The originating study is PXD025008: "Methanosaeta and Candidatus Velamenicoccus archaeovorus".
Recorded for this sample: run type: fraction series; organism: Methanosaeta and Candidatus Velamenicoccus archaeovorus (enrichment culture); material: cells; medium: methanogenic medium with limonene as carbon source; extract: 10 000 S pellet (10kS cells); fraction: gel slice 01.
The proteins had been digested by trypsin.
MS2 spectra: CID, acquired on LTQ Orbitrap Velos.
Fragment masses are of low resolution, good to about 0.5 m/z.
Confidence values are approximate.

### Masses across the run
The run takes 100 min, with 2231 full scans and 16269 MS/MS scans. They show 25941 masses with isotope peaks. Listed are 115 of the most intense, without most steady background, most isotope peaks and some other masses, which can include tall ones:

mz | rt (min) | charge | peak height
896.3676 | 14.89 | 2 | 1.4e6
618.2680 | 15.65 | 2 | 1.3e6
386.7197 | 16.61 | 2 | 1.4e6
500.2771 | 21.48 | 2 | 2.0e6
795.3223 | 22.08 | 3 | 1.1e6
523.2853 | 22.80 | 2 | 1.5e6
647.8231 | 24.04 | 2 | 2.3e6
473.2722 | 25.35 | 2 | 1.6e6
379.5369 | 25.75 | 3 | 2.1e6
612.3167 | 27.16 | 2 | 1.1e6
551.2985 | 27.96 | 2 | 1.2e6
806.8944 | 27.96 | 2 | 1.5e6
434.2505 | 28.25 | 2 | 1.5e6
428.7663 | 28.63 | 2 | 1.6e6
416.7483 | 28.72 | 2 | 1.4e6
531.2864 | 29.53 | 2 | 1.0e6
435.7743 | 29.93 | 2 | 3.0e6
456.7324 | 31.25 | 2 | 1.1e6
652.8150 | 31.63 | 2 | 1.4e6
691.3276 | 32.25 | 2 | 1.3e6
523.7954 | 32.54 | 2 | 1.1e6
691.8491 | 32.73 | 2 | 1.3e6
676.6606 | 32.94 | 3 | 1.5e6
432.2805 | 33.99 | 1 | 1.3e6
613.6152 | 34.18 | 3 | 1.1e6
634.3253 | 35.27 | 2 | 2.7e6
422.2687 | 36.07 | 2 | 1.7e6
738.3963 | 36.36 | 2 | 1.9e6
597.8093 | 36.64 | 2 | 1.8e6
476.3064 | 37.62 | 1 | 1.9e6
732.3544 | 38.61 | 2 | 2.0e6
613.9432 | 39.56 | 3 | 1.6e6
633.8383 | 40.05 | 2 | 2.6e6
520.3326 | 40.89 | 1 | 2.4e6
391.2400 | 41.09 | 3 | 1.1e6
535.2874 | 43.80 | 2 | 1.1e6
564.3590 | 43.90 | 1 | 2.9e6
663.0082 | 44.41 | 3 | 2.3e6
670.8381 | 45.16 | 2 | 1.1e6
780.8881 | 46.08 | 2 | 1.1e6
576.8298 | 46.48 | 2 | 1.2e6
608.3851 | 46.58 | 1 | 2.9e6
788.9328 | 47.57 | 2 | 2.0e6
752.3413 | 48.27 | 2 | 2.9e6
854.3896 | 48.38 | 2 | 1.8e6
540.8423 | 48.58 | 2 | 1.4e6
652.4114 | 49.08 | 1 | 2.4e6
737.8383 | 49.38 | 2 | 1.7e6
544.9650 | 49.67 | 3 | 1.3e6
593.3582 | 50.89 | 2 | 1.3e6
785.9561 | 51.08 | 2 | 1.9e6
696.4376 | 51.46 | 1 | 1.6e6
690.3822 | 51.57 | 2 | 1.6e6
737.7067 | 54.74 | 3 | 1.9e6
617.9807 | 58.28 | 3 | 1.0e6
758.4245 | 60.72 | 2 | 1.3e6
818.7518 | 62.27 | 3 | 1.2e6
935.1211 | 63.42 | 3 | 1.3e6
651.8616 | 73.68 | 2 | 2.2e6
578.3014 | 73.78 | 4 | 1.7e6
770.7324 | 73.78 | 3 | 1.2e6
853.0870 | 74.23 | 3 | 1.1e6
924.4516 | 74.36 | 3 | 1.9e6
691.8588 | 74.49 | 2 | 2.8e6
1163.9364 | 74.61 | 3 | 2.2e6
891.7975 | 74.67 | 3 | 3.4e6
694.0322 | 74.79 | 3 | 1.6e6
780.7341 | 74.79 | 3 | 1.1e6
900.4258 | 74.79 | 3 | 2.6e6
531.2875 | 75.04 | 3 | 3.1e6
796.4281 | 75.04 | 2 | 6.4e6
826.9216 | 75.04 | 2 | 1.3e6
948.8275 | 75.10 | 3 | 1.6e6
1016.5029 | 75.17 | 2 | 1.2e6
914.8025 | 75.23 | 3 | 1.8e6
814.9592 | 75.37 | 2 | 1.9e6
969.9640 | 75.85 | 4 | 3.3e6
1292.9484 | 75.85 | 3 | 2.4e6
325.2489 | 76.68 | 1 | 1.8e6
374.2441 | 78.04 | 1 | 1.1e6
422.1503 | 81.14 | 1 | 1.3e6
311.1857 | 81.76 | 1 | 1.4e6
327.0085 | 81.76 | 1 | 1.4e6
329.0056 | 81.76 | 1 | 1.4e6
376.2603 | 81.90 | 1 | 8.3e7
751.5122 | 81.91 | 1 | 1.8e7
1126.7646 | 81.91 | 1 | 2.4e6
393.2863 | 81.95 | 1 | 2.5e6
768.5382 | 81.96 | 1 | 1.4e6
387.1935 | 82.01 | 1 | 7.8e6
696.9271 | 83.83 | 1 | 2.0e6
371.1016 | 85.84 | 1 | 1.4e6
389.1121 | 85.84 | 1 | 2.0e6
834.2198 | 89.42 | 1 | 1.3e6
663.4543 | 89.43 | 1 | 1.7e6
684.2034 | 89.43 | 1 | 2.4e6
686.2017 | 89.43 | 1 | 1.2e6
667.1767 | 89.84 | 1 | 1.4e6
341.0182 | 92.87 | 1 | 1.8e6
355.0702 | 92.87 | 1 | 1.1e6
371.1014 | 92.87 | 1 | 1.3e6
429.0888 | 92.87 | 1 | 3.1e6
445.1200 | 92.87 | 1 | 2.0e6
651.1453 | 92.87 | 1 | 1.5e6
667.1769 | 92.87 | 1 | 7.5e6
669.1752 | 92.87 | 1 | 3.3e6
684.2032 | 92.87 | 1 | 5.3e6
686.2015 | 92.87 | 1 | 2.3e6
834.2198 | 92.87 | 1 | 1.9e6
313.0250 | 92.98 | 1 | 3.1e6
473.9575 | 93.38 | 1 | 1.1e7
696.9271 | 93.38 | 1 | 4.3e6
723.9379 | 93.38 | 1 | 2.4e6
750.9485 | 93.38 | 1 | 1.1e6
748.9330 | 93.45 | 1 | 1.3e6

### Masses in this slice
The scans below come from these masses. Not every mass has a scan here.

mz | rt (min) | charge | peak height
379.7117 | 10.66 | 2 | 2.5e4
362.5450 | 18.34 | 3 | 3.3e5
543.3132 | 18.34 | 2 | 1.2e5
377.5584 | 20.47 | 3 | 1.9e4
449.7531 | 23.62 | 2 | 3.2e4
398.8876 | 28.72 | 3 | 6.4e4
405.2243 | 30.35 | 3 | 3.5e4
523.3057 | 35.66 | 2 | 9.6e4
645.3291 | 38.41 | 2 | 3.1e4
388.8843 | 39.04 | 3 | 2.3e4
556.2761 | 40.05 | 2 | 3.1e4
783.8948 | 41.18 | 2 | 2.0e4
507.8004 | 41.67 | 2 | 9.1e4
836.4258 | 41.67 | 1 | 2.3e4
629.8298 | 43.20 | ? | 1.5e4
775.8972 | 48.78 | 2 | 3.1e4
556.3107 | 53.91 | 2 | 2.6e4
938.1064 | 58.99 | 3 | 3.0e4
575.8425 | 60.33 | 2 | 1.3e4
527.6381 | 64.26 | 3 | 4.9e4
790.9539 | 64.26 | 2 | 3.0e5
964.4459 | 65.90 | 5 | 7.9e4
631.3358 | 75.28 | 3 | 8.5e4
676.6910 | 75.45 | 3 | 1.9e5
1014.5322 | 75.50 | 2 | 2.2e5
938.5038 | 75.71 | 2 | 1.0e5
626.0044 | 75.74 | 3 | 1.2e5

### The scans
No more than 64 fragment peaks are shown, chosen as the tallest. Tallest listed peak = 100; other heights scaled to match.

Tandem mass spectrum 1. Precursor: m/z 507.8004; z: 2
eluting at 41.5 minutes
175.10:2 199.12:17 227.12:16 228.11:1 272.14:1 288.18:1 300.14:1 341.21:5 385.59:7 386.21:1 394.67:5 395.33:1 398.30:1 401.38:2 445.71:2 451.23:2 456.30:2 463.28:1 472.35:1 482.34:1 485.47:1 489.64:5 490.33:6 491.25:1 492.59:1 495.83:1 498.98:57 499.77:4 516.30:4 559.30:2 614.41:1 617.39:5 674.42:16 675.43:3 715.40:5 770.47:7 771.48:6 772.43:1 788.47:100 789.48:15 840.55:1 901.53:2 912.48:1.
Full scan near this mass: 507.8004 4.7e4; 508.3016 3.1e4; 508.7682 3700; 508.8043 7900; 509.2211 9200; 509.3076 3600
Possible peptides:
#1 LINGTDLIR | confident
Fragment assignments:
175.10	y(1)
288.18	y(2)
516.30	y(4)
617.39	y(5)
674.42	y(6)
788.47	y(7)
394.67	y(7)^2+
451.23	y(8)^2+
227.12	b(2)
341.21	b(3)
398.30	b(4)
840.55	b(8)
770.47	y(7)-H2O
199.12	a(2)
498.98	precursor-H2O^2+
675.43	y(6) isotope
789.48	y(7) isotope

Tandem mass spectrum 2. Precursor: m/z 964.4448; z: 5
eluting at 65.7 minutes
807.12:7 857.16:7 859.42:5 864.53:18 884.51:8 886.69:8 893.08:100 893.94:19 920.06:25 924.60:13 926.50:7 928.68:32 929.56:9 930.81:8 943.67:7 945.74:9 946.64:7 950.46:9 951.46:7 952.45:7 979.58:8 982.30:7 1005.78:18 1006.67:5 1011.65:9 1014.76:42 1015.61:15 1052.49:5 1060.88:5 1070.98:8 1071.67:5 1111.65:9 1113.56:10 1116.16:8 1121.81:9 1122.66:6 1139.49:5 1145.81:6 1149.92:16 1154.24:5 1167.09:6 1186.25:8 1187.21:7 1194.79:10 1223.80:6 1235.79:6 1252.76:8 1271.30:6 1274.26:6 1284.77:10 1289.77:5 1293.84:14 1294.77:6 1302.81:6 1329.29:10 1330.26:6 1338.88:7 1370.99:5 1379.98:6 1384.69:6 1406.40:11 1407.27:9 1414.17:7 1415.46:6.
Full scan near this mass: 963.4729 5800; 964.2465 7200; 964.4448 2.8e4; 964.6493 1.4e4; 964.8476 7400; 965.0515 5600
Possible peptides: no reliable match

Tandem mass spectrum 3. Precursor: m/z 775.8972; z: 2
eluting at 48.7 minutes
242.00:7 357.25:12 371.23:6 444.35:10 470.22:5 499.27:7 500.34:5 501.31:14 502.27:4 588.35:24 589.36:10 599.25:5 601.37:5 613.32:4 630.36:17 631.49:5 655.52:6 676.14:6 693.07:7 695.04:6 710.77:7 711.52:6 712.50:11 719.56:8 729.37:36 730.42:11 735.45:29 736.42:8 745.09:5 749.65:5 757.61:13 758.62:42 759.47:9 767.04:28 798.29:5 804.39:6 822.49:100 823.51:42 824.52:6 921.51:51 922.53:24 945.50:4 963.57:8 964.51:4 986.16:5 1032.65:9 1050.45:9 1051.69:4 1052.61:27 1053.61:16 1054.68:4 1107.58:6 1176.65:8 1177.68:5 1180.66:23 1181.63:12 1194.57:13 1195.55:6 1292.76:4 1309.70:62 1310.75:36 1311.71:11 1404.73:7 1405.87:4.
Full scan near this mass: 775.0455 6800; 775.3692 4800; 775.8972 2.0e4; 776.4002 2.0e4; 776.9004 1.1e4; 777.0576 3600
Possible peptides:
#1 LQEQMVSFSGSPLK | confident
Fragment assignments:
357.25	y(3)
444.35	y(4)
501.31	y(5)
588.35	y(6)
735.45	y(7)
822.49	y(8)
921.51	y(9)
1052.61	y(10)
1180.66	y(11)
1309.70	y(12)
655.52	y(12)^2+
719.56	y(13)^2+
371.23	b(3)
499.27	b(4)
630.36	b(5)
729.37	b(6)
963.57	b(8)
1050.45	b(9)
1107.58	b(10)
1194.57	b(11)
1404.73	b(13)
804.39	y(8)-H2O
1292.76	y(12)-NH3
613.32	b(5)-NH3
711.52	b(6)-H2O
712.50	b(6)-NH3
945.50	b(8)-H2O
1032.65	b(9)-H2O
1176.65	b(11)-H2O
767.04	precursor-H2O^2+
502.27	y(5) isotope
589.36	y(6) isotope
631.49	b(5) isotope
730.42	b(6) isotope
736.42	y(7) isotope
823.51	y(8) isotope
922.53	y(9) isotope
964.51	b(8) isotope
1053.61	y(10) isotope
1181.63	y(11) isotope
1195.55	b(11) isotope
1310.75	y(12) isotope
1405.87	b(13) isotope

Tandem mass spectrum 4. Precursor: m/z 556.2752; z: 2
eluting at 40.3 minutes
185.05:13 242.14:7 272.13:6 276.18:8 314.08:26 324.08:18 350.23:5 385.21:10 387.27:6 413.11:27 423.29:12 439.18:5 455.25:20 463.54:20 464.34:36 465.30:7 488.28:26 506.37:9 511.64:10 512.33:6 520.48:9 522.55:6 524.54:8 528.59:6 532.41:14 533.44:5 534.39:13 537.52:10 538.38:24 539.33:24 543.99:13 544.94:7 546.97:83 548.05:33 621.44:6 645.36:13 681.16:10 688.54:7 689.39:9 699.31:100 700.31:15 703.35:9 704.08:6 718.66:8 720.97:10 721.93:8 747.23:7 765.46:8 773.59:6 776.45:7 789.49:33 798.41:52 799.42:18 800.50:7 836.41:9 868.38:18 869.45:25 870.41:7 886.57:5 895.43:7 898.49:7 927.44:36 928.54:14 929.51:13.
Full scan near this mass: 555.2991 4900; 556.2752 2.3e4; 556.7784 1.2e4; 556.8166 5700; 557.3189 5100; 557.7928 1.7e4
Possible peptides:
#1 ALEVFEM(ox)TR | confident
Fragment assignments:
276.18	y(2)
423.29	y(3)
699.31	y(5)
350.23	y(5)^2+
798.41	y(6)
927.44	y(7)
464.34	y(7)^2+
185.05	b(2)
314.08	b(3)
413.11	b(4)
689.39	b(6)
836.41	b(7)
546.97	precursor-H2O^2+
700.31	y(5) isotope
799.42	y(6) isotope
928.54	y(7) isotope

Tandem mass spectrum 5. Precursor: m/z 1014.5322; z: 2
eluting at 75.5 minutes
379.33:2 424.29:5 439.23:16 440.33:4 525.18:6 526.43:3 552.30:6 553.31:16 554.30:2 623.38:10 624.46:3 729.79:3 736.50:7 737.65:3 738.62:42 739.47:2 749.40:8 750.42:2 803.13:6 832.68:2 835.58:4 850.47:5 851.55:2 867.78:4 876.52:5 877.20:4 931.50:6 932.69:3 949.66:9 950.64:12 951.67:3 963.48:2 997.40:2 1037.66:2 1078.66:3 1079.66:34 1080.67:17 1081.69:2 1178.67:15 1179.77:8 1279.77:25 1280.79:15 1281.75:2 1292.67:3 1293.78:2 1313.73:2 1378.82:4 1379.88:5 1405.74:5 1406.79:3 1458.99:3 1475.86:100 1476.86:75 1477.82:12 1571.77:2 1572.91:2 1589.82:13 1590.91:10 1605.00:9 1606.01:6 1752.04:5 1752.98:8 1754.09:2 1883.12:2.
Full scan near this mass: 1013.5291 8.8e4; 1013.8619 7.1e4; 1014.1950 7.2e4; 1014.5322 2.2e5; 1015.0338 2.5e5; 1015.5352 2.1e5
Possible peptides:
#1 LYFEPVTVEDVLAIYEK | confident
Fragment assignments:
439.23	y(3)
552.30	y(4)
623.38	y(5)
736.50	y(6)
835.58	y(7)
950.64	y(8)
1079.66	y(9)
1178.67	y(10)
1279.77	y(11)
1378.82	y(12)
1475.86	y(13)
738.62	y(13)^2+
1605.00	y(14)
803.13	y(14)^2+
1752.04	y(15)
876.52	y(15)^2+
424.29	b(3)
553.31	b(4)
749.40	b(6)
850.47	b(7)
949.66	b(8)
1078.66	b(9)
1292.67	b(11)
1405.74	b(12)
1589.82	b(14)
1752.98	b(15)
931.50	b(8)-H2O
440.33	y(3) isotope
554.30	b(4) isotope
624.46	y(5) isotope
737.65	y(6) isotope
750.42	b(6) isotope
851.55	b(7) isotope
932.69	b(8)-H2O isotope
951.67	y(8) isotope
1080.67	y(9) isotope
1179.77	y(10) isotope
1280.79	y(11) isotope
1293.78	b(11) isotope
1406.79	b(12) isotope
1590.91	b(14) isotope
1606.01	y(14) isotope
1754.09	b(15) isotope

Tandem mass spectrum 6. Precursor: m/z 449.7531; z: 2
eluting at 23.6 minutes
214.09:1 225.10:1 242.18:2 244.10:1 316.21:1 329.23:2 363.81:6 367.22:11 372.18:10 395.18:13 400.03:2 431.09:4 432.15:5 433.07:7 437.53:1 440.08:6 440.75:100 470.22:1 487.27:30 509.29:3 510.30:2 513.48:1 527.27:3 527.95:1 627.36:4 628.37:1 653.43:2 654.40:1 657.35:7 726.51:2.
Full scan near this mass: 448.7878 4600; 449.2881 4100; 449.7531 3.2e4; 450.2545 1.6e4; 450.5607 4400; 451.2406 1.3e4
Possible peptides:
#1 QLGIDPQK | fairly confident
Fragment assignments:
372.18	y(3)
487.27	y(4)
657.35	y(6)
527.27	b(5)
395.18	b(4)-NH3
509.29	b(5)-H2O
440.75	precursor-H2O^2+

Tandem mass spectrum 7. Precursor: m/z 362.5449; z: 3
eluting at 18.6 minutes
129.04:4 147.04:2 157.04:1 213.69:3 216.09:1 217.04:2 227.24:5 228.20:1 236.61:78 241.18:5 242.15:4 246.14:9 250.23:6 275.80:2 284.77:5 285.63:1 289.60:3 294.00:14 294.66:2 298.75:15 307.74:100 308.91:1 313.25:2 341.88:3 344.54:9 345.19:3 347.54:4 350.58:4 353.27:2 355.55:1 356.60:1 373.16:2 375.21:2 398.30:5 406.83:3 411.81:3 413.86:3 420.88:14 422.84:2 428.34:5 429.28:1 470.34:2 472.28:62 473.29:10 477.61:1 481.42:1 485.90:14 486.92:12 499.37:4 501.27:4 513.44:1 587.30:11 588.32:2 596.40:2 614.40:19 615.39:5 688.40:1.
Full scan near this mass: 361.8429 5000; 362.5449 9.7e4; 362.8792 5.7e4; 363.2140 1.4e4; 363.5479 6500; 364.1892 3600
Possible peptides:
#1 LKGVTDPEVK | confident
Fragment assignments:
246.14	y(2)
472.28	y(4)
236.61	y(4)^2+
587.30	y(5)
294.00	y(5)^2+
688.40	y(6)
344.54	y(6)^2+
422.84	y(8)^2+
398.30	b(4)
499.37	b(5)
250.23	b(5)^2+
614.40	b(6)
307.74	b(6)^2+
420.88	b(8)^2+
241.18	b(5)-H2O^2+
298.75	b(6)-H2O^2+
473.29	y(4) isotope
588.32	y(5) isotope
615.39	b(6) isotope

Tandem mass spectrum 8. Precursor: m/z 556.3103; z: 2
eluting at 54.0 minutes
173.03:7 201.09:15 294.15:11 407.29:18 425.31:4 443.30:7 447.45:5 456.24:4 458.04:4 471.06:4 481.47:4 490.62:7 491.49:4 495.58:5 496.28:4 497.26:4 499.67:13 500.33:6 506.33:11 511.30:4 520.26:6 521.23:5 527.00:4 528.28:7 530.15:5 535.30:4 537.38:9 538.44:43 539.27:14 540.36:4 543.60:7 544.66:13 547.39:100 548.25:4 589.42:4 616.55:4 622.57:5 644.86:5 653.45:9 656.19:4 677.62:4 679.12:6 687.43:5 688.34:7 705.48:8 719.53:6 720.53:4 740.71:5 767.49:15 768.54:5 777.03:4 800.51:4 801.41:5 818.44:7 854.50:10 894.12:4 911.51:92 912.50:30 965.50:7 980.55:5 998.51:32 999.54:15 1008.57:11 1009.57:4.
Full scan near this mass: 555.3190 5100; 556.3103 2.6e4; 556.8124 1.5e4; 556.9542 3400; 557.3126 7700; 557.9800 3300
Possible peptides:
#1 LSGSNFVLFK | confident
Fragment assignments:
294.15	y(2)
407.29	y(3)
506.33	y(4)
653.45	y(5)
767.49	y(6)
854.50	y(7)
911.51	y(8)
456.24	y(8)^2+
998.51	y(9)
499.67	y(9)^2+
201.09	b(2)
705.48	b(7)
818.44	b(8)
965.50	b(9)
980.55	y(9)-H2O
687.43	b(7)-H2O
688.34	b(7)-NH3
800.51	b(8)-H2O
801.41	b(8)-NH3
547.39	precursor-H2O^2+
768.54	y(6) isotope
912.50	y(8) isotope
999.54	y(9) isotope

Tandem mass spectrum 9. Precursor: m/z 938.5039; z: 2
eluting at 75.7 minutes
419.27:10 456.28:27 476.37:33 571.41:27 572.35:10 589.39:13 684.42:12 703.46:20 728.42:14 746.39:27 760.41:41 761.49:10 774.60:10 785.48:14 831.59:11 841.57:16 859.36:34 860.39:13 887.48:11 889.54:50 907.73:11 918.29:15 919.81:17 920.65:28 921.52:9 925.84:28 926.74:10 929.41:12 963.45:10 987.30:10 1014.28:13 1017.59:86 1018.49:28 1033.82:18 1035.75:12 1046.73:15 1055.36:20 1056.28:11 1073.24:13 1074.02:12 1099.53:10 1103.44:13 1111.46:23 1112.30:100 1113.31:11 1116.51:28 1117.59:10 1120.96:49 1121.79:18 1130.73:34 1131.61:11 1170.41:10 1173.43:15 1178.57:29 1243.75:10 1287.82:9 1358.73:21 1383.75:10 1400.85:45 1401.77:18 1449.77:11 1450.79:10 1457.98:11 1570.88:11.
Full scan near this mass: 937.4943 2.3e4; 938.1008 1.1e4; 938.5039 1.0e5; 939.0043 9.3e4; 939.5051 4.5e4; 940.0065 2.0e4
Possible peptides:
#1 GLSFLDLIQEGNIGLMR | confident
Fragment assignments:
419.27	y(3)
476.37	y(4)
589.39	y(5)
703.46	y(6)
760.41	y(7)
889.54	y(8)
1017.59	y(9)
1130.73	y(10)
1243.75	y(11)
1358.73	y(12)
746.39	b(7)
859.36	b(8)
1287.82	b(12)
1400.85	b(13)
1457.98	b(14)
1570.88	b(15)
571.41	y(5)-H2O
728.42	b(7)-H2O
841.57	b(8)-H2O
1383.75	b(13)-NH3
831.59	a(8)
761.49	y(7) isotope
860.39	b(8) isotope
1018.49	y(9) isotope
1131.61	y(10) isotope
1401.77	b(13) isotope

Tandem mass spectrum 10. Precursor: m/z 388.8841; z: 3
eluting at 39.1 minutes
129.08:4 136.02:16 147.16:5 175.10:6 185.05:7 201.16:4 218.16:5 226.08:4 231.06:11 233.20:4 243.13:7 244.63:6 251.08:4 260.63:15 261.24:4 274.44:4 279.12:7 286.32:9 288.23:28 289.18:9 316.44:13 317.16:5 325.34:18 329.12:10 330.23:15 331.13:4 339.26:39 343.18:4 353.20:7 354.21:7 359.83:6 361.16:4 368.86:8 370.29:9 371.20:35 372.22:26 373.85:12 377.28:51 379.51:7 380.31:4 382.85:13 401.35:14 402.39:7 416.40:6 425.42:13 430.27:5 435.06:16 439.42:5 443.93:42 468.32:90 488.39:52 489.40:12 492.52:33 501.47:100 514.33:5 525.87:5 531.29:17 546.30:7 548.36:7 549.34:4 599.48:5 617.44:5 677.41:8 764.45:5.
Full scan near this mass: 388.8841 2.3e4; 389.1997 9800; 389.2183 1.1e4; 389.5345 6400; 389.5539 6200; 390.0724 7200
Possible peptides:
#1 YDRIESLIR | confident
Fragment assignments:
175.10	y(1)
288.23	y(2)
401.35	y(3)
488.39	y(4)
617.44	y(5)
443.93	y(7)^2+
501.47	y(8)^2+
279.12	b(2)
548.36	b(4)
677.41	b(5)
339.26	b(5)^2+
764.45	b(6)
382.85	b(6)^2+
439.42	b(7)^2+
492.52	y(8)-H2O^2+
330.23	b(5)-H2O^2+
373.85	b(6)-H2O^2+
251.08	a(2)
435.06	b(3) or y(7)-H2O^2+
136.02	Imm-Y
489.40	y(4) isotope

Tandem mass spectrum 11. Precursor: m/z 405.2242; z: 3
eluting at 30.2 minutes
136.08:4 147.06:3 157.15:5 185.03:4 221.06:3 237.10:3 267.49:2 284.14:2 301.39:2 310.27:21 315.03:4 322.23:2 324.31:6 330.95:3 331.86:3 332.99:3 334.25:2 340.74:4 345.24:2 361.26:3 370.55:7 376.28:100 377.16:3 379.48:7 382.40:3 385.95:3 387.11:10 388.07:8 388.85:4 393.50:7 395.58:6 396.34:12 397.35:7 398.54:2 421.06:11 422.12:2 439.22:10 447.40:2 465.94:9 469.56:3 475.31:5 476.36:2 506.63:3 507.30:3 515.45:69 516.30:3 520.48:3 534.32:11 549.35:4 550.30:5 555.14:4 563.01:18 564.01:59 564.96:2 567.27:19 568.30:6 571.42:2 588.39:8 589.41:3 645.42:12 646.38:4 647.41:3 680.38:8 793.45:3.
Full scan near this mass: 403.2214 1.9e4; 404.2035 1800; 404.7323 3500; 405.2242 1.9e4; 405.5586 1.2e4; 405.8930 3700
Possible peptides:
#1 SPVHILQYEK | confident
Fragment assignments:
147.06	y(1)
439.22	y(3)
567.27	y(4)
680.38	y(5)
340.74	y(5)^2+
793.45	y(6)
465.94	y(7)^2+
515.45	y(8)^2+
564.01	y(9)^2+
376.28	y(9)^3+
185.03	b(2)
284.14	b(3)
550.30	y(4)-NH3
534.32	b(5) or b(9)^2+
136.08	Imm-Y
568.30	y(4) isotope

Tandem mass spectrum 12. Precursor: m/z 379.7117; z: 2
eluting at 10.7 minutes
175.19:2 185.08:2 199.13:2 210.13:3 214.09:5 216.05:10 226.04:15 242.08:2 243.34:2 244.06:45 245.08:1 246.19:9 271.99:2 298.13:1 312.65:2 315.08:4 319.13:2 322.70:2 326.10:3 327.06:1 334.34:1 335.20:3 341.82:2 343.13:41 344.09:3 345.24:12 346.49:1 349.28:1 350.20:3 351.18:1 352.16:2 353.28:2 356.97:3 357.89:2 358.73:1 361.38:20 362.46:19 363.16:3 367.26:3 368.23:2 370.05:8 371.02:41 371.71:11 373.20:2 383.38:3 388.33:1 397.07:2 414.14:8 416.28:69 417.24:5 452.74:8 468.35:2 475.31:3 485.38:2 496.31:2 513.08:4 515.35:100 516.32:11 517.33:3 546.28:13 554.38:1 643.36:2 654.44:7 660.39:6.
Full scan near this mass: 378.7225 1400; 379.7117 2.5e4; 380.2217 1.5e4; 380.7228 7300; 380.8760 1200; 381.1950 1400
Possible peptides:
#1 NEVAVAR | fairly confident
Fragment assignments:
246.19	y(2)
345.24	y(3)
416.28	y(4)
515.35	y(5)
322.70	y(6)^2+
244.06	b(2)
343.13	b(3)
414.14	b(4)
226.04	b(2)-H2O
326.10	b(3)-NH3
496.31	b(5)-NH3
216.05	a(2)
315.08	a(3)
371.02	precursor-H2O^2+
417.24	y(4) isotope
516.32	y(5) isotope

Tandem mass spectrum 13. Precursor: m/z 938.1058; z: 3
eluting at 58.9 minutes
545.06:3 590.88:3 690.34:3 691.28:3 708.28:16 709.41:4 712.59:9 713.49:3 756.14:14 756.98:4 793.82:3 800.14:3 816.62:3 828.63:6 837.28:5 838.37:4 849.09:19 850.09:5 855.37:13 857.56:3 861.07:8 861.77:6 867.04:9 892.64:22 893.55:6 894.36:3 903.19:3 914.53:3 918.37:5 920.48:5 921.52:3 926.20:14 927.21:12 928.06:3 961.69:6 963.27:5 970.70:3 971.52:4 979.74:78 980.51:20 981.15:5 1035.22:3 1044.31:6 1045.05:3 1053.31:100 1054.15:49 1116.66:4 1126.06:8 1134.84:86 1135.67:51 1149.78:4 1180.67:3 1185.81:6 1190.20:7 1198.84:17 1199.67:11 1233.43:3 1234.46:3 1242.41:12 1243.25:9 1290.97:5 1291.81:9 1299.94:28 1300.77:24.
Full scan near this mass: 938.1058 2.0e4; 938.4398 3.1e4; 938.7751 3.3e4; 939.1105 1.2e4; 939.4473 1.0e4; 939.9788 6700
Possible peptides:
#1 DVDSQYFSSSWSNENHITTVGITPK | confident
Fragment assignments:
816.62	y(8)
1180.67	y(11)
712.59	y(13)^2+
756.14	y(14)^2+
849.09	y(15)^2+
892.64	y(16)^2+
979.74	y(18)^2+
1053.31	y(19)^2+
1134.84	y(20)^2+
1198.84	y(21)^2+
1242.41	y(22)^2+
1299.94	y(23)^2+
867.04	y(23)^3+
708.28	b(6)
855.37	b(7)
690.34	b(6)-H2O
691.28	b(6)-NH3
709.41	b(6) isotope

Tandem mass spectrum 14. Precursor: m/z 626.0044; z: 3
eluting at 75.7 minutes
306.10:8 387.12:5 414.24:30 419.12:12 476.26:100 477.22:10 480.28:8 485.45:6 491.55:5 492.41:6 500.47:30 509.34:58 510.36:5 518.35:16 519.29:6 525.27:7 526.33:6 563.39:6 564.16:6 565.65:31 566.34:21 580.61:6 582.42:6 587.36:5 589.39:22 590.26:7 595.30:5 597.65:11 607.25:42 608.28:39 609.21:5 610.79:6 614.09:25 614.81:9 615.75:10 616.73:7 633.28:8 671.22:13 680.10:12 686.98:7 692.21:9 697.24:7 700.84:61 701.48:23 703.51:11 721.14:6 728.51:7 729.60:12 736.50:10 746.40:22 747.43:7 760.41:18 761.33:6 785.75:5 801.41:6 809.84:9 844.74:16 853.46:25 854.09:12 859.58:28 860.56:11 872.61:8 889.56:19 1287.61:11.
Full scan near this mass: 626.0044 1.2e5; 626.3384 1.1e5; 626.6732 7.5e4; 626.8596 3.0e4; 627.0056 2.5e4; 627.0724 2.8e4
The same neutral mass as scan 9, at another charge and at about the same time. Shared peaks include scan 9's b(8), b(12), y(3), y(4), y(5), y(6), y(7) and y(8).
Possible peptides:
#1 GLSFLDLIQEGNIGLMR | confident
Fragment assignments:
306.10	y(2)
419.12	y(3)
476.26	y(4)
589.39	y(5)
703.51	y(6)
760.41	y(7)
889.56	y(8)
509.34	y(9)^2+
565.65	y(10)^2+
680.10	y(12)^2+
736.50	y(13)^2+
809.84	y(14)^2+
853.46	y(15)^2+
518.35	b(5)
633.28	b(6)
746.40	b(7)
859.58	b(8)
587.36	b(11)^2+
1287.61	b(12)
700.84	b(13)^2+
729.60	b(14)^2+
387.12	b(4)-H2O
485.45	b(9)-H2O^2+
477.22	y(4) isotope
519.29	b(5) isotope
590.26	y(5) isotope
747.43	b(7) isotope
761.33	y(7) isotope
860.56	b(8) isotope

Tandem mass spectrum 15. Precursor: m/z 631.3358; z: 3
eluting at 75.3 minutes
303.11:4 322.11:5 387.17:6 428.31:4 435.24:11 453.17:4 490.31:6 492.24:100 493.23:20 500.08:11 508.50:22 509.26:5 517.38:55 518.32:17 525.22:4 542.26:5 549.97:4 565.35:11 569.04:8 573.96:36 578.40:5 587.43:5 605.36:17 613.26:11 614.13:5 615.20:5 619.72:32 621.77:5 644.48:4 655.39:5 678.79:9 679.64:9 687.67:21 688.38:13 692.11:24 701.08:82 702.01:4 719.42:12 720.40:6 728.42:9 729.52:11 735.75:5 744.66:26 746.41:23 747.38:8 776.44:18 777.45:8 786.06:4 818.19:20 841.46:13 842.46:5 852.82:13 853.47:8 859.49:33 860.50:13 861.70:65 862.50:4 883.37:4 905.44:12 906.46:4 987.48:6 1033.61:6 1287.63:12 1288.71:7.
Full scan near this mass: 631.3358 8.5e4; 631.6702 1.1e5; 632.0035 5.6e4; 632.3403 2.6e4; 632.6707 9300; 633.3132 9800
Relative to scan 9, the neutral mass is about 15.99 Da heavier. Shared peaks include scan 9's b(7) and b(12). Shifted by that mass: scan 9's y(3) to 435.24, y(4) to 492.24, y(5) to 605.36, y(6) to 719.42, y(7) to 776.44.
Possible peptides:
#1 GLSFLDLIQEGNIGLM(ox)R | confident
Fragment assignments:
322.11	y(2)
435.24	y(3)
492.24	y(4)
605.36	y(5)
303.11	y(5)^2+
719.42	y(6)
776.44	y(7)
905.44	y(8)
453.17	y(8)^2+
1033.61	y(9)
517.38	y(9)^2+
573.96	y(10)^2+
687.67	y(12)^2+
744.66	y(13)^2+
818.19	y(14)^2+
861.70	y(15)^2+
746.41	b(7)
987.48	b(9)
1287.63	b(12)
644.48	b(12)^2+
701.08	b(13)^2+
729.52	b(14)^2+
786.06	b(15)^2+
508.50	y(9)-H2O^2+
387.17	b(4)-H2O
728.42	b(7)-H2O
841.46	b(8)-H2O
549.97	b(10)-H2O^2+
578.40	b(11)-H2O^2+
692.11	b(13)-H2O^2+
490.31	a(5)
859.49	b(8) or b(16)^2+
493.23	y(4) isotope
747.38	b(7) isotope
777.45	y(7) isotope
842.46	b(8)-H2O isotope
906.46	y(8) isotope
1288.71	b(12) isotope

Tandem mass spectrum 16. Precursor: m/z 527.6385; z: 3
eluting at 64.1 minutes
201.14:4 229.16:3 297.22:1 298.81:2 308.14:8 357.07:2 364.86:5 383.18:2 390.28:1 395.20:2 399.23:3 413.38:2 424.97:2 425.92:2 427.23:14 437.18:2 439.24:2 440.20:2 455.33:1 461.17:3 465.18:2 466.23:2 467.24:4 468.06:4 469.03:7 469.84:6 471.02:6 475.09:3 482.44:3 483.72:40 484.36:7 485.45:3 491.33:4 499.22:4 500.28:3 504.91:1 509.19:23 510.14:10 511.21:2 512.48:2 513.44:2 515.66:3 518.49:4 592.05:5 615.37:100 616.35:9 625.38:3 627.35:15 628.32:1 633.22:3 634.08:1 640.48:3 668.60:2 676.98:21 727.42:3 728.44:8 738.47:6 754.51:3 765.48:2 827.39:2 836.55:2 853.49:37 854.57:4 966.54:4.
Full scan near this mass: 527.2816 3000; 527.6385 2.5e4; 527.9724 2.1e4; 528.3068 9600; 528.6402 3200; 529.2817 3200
Possible peptides:
#1 DIGIQLNVIPQVSGK | confident
Fragment assignments:
615.37	y(6)
308.14	y(6)^2+
728.44	y(7)
364.86	y(7)^2+
592.05	y(11)^2+
676.98	y(13)^2+
229.16	b(2)
399.23	b(4)
754.51	b(7)
853.49	b(8)
427.23	b(8)^2+
966.54	b(9)
483.72	b(9)^2+
509.19	b(5)-H2O
201.14	a(2)
510.14	b(5)-H2O isotope
616.35	y(6) isotope
854.57	b(8) isotope

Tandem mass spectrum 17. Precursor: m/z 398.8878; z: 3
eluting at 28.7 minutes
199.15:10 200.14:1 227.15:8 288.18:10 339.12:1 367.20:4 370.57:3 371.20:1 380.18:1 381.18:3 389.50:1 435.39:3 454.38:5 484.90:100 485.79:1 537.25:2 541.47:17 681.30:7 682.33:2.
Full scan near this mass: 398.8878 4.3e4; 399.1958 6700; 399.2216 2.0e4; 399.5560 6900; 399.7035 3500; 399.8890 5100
Possible peptides:
#1 IIVEHAEDIR | confident
Fragment assignments:
288.18	y(2)
370.57	y(6)^2+
435.39	y(7)^2+
484.90	y(8)^2+
541.47	y(9)^2+
227.15	b(2)
454.38	b(8)^2+
199.15	a(2)

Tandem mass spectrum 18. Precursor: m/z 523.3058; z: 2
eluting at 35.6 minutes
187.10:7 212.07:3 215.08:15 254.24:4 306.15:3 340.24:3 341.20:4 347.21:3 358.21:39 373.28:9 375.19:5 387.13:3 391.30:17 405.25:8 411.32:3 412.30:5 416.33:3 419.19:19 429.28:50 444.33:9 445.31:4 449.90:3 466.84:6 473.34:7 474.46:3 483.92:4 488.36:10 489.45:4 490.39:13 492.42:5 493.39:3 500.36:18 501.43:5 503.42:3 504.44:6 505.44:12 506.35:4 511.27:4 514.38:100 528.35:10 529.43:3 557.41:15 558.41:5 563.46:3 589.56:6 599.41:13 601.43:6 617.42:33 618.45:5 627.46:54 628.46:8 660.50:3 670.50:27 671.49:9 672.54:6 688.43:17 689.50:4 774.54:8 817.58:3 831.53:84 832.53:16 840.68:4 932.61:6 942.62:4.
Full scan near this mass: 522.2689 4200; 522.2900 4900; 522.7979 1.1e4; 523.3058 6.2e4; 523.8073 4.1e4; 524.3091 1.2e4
Possible peptides:
#1 LTGFVVAPNK | confident
Fragment assignments:
358.21	y(3)
429.28	y(4)
528.35	y(5)
627.46	y(6)
774.54	y(7)
831.53	y(8)
416.33	y(8)^2+
932.61	y(9)
466.84	y(9)^2+
215.08	b(2)
419.19	b(4)
617.42	b(6)
688.43	b(7)
340.24	y(3)-H2O
341.20	y(3)-NH3
411.32	y(4)-H2O
412.30	y(4)-NH3
254.24	b(3)-H2O
500.36	b(5)-H2O
599.41	b(6)-H2O
670.50	b(7)-H2O
187.10	a(2)
391.30	a(4)
514.38	precursor-H2O^2+
501.43	b(5)-H2O isotope
529.43	y(5) isotope
618.45	b(6) isotope
628.46	y(6) isotope
671.49	b(7)-H2O isotope
689.50	b(7) isotope
832.53	y(8) isotope

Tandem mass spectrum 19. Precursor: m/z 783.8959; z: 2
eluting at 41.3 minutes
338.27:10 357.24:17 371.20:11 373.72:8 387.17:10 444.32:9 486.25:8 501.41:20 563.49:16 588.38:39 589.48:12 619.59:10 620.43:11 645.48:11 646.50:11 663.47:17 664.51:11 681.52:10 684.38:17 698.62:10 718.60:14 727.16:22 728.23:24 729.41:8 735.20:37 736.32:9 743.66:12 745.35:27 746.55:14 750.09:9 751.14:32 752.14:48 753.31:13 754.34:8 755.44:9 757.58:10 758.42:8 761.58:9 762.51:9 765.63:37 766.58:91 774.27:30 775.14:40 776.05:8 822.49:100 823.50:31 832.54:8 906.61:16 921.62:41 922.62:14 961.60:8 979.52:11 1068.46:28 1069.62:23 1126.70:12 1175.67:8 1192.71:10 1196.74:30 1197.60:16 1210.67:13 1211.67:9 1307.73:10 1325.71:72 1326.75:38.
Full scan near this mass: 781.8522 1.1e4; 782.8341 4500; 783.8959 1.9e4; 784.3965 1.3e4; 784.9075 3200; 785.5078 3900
Relative to scan 3, this peptide measures about 16.00 Da heavier. The peaks in common include that scan's b(3), y(3), y(4), y(5), y(6), y(7), y(8) and y(9). Moved by the same mass: scan 3's b(6) to 745.35, b(8) to 979.52, b(11) to 1210.67, y(10) to 1068.46, y(11) to 1196.74.
Possible peptides:
#1 LQEQM(ox)VSFSGSPLK | confident
Fragment assignments:
357.24	y(3)
444.32	y(4)
501.41	y(5)
588.38	y(6)
735.20	y(7)
822.49	y(8)
921.62	y(9)
1068.46	y(10)
1196.74	y(11)
1325.71	y(12)
663.47	y(12)^2+
371.20	b(3)
745.35	b(6)
832.54	b(7)
979.52	b(8)
1210.67	b(11)
1307.73	b(12)
728.23	b(6)-NH3
961.60	b(8)-H2O
1192.71	b(11)-H2O
775.14	precursor-H2O^2+
589.48	y(6) isotope
729.41	b(6)-NH3 isotope
736.32	y(7) isotope
823.50	y(8) isotope
922.62	y(9) isotope
1069.62	y(10) isotope
1197.60	y(11) isotope
1211.67	b(11) isotope
1326.75	y(12) isotope

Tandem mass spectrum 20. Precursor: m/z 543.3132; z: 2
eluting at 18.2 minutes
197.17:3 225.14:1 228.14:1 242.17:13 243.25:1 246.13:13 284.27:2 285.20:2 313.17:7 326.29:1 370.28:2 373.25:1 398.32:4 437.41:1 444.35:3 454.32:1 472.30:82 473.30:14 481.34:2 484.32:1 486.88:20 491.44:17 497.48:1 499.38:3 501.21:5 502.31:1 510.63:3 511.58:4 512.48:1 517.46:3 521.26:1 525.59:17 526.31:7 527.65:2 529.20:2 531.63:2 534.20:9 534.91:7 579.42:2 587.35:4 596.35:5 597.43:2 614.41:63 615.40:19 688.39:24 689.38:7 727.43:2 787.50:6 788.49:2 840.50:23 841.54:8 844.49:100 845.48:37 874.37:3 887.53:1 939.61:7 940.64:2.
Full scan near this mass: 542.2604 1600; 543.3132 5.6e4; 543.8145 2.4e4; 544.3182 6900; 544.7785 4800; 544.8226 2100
Same neutral mass as scan 7, at another charge and at about the same time. The peaks in common include that scan's b(4), b(5), b(6), y(2), y(4), y(5) and y(6).
Possible peptides:
#1 LKGVTDPEVK | confident
Fragment assignments:
246.13	y(2)
472.30	y(4)
587.35	y(5)
688.39	y(6)
787.50	y(7)
844.49	y(8)
486.88	y(9)^2+
242.17	b(2)
398.32	b(4)
499.38	b(5)
614.41	b(6)
840.50	b(8)
939.61	b(9)
596.35	b(6)-H2O
534.20	precursor-H2O^2+
473.30	y(4) isotope
615.40	b(6) isotope
689.38	y(6) isotope
788.49	y(7) isotope
841.54	b(8) isotope
845.48	y(8) isotope
940.64	b(9) isotope

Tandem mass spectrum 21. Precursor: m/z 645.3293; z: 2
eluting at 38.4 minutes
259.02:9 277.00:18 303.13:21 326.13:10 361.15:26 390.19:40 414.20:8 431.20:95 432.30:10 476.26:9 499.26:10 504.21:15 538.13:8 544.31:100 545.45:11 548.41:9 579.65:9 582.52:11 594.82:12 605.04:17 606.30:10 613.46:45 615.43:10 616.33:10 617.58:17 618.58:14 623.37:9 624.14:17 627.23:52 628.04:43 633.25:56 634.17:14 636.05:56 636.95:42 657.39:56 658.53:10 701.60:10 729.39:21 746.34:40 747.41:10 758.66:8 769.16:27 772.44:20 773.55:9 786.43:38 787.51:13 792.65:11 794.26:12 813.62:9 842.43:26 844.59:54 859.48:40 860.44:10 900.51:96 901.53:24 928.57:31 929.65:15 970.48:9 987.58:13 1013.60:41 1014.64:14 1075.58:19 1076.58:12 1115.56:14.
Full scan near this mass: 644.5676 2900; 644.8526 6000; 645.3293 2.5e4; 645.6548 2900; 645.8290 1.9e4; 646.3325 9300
Possible peptides:
#1 M(ox)ELNEIIQQR | confident
Fragment assignments:
303.13	y(2)
431.20	y(3)
544.31	y(4)
657.39	y(5)
786.43	y(6)
900.51	y(7)
1013.60	y(8)
277.00	b(2)
390.19	b(3)
504.21	b(4)
633.25	b(5)
746.34	b(6)
859.48	b(7)
987.58	b(8)
1115.56	b(9)
414.20	y(3)-NH3
259.02	b(2)-H2O
729.39	b(6)-NH3
842.43	b(7)-NH3
970.48	b(8)-NH3
476.26	a(4)
636.05	precursor-H2O^2+
432.30	y(3) isotope
545.45	y(4) isotope
634.17	b(5) isotope
658.53	y(5) isotope
747.41	b(6) isotope
787.51	y(6) isotope
860.44	b(7) isotope
901.53	y(7) isotope
1014.64	y(8) isotope

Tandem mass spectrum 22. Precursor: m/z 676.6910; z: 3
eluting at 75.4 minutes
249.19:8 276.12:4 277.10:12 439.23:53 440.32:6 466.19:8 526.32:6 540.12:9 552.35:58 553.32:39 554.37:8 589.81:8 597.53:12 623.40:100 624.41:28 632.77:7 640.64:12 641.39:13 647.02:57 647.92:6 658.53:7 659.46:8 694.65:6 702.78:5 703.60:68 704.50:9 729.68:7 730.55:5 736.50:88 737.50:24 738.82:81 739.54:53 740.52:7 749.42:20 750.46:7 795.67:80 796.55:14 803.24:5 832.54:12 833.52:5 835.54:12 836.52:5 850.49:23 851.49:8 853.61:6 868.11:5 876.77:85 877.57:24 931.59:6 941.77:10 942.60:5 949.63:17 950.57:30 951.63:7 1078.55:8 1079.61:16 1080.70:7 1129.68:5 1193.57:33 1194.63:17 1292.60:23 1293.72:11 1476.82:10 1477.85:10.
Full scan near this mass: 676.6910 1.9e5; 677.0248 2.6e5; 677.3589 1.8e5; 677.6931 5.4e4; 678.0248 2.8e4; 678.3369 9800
Same neutral mass as scan 5, at another charge and at about the same time. The peaks in common include scan 5's y(4), y(5), y(6), y(7), y(8), y(9), y(14)^2+ and y(15)^2+.
Possible peptides:
#1 LYFEPVTVEDVLAIYEK | confident
Fragment assignments:
276.12	y(2)
439.23	y(3)
552.35	y(4)
623.40	y(5)
736.50	y(6)
835.54	y(7)
950.57	y(8)
1079.61	y(9)
589.81	y(10)^2+
640.64	y(11)^2+
803.24	y(14)^2+
876.77	y(15)^2+
749.42	b(6)
850.49	b(7)
949.63	b(8)
1078.55	b(9)
1193.57	b(10)
597.53	b(10)^2+
1292.60	b(11)
647.02	b(11)^2+
703.60	b(12)^2+
1476.82	b(13)
795.67	b(14)^2+
941.77	b(16)^2+
832.54	b(7)-H2O
931.59	b(8)-H2O
694.65	b(12)-H2O^2+
249.19	a(2)
540.12	b(9)^2+ or y(9)^2+
738.82	b(13)^2+ or y(13)^2+
440.32	y(3) isotope
624.41	y(5) isotope
737.50	y(6) isotope
750.46	b(6) isotope
833.52	b(7)-H2O isotope
836.52	y(7) isotope
851.49	b(7) isotope
951.63	y(8) isotope
1080.70	y(9) isotope
1194.63	b(10) isotope
1293.72	b(11) isotope
1477.85	b(13) isotope

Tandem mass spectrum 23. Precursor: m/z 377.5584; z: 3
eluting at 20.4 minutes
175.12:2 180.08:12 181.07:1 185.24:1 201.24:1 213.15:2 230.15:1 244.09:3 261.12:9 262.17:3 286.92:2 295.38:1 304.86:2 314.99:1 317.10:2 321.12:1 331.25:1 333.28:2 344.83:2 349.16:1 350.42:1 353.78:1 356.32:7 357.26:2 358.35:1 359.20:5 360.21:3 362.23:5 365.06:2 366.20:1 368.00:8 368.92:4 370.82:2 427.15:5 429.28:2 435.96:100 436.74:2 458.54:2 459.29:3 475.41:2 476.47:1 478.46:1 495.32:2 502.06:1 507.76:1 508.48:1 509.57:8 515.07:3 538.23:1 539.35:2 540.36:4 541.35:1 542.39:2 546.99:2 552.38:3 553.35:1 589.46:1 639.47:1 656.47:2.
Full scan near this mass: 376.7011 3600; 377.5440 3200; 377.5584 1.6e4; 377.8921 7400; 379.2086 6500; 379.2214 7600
Possible peptides:
#1 LM(ox)PALNVTKK | confident
Fragment assignments:
435.96	y(8)^2+
509.57	y(9)^2+
261.12	b(2)
429.28	b(4)
359.20	y(3)-NH3

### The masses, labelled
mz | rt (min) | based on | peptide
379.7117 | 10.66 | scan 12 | NEVAVAR
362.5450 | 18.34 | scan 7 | LKGVTDPEVK
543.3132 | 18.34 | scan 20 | LKGVTDPEVK
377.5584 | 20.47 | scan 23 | LM(ox)PALNVTKK
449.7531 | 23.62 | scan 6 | QLGIDPQK
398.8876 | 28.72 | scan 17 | IIVEHAEDIR
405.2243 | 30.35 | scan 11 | SPVHILQYEK
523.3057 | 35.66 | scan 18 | LTGFVVAPNK
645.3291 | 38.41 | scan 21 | M(ox)ELNEIIQQR
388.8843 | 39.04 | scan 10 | YDRIESLIR
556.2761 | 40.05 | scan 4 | ALEVFEM(ox)TR
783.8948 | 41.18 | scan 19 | LQEQM(ox)VSFSGSPLK
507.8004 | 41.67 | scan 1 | LINGTDLIR
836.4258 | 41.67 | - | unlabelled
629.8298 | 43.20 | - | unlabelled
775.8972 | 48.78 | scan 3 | LQEQMVSFSGSPLK
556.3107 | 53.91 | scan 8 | LSGSNFVLFK
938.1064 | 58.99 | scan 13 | DVDSQYFSSSWSNENHITTVGITPK
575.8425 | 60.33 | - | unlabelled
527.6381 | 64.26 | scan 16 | DIGIQLNVIPQVSGK
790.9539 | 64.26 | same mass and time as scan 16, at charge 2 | DIGIQLNVIPQVSGK
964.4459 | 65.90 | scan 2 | unlabelled
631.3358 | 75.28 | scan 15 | GLSFLDLIQEGNIGLM(ox)R
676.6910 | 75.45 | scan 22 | LYFEPVTVEDVLAIYEK
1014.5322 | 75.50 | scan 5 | LYFEPVTVEDVLAIYEK
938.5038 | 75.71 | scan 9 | GLSFLDLIQEGNIGLMR
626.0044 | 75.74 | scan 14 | GLSFLDLIQEGNIGLMR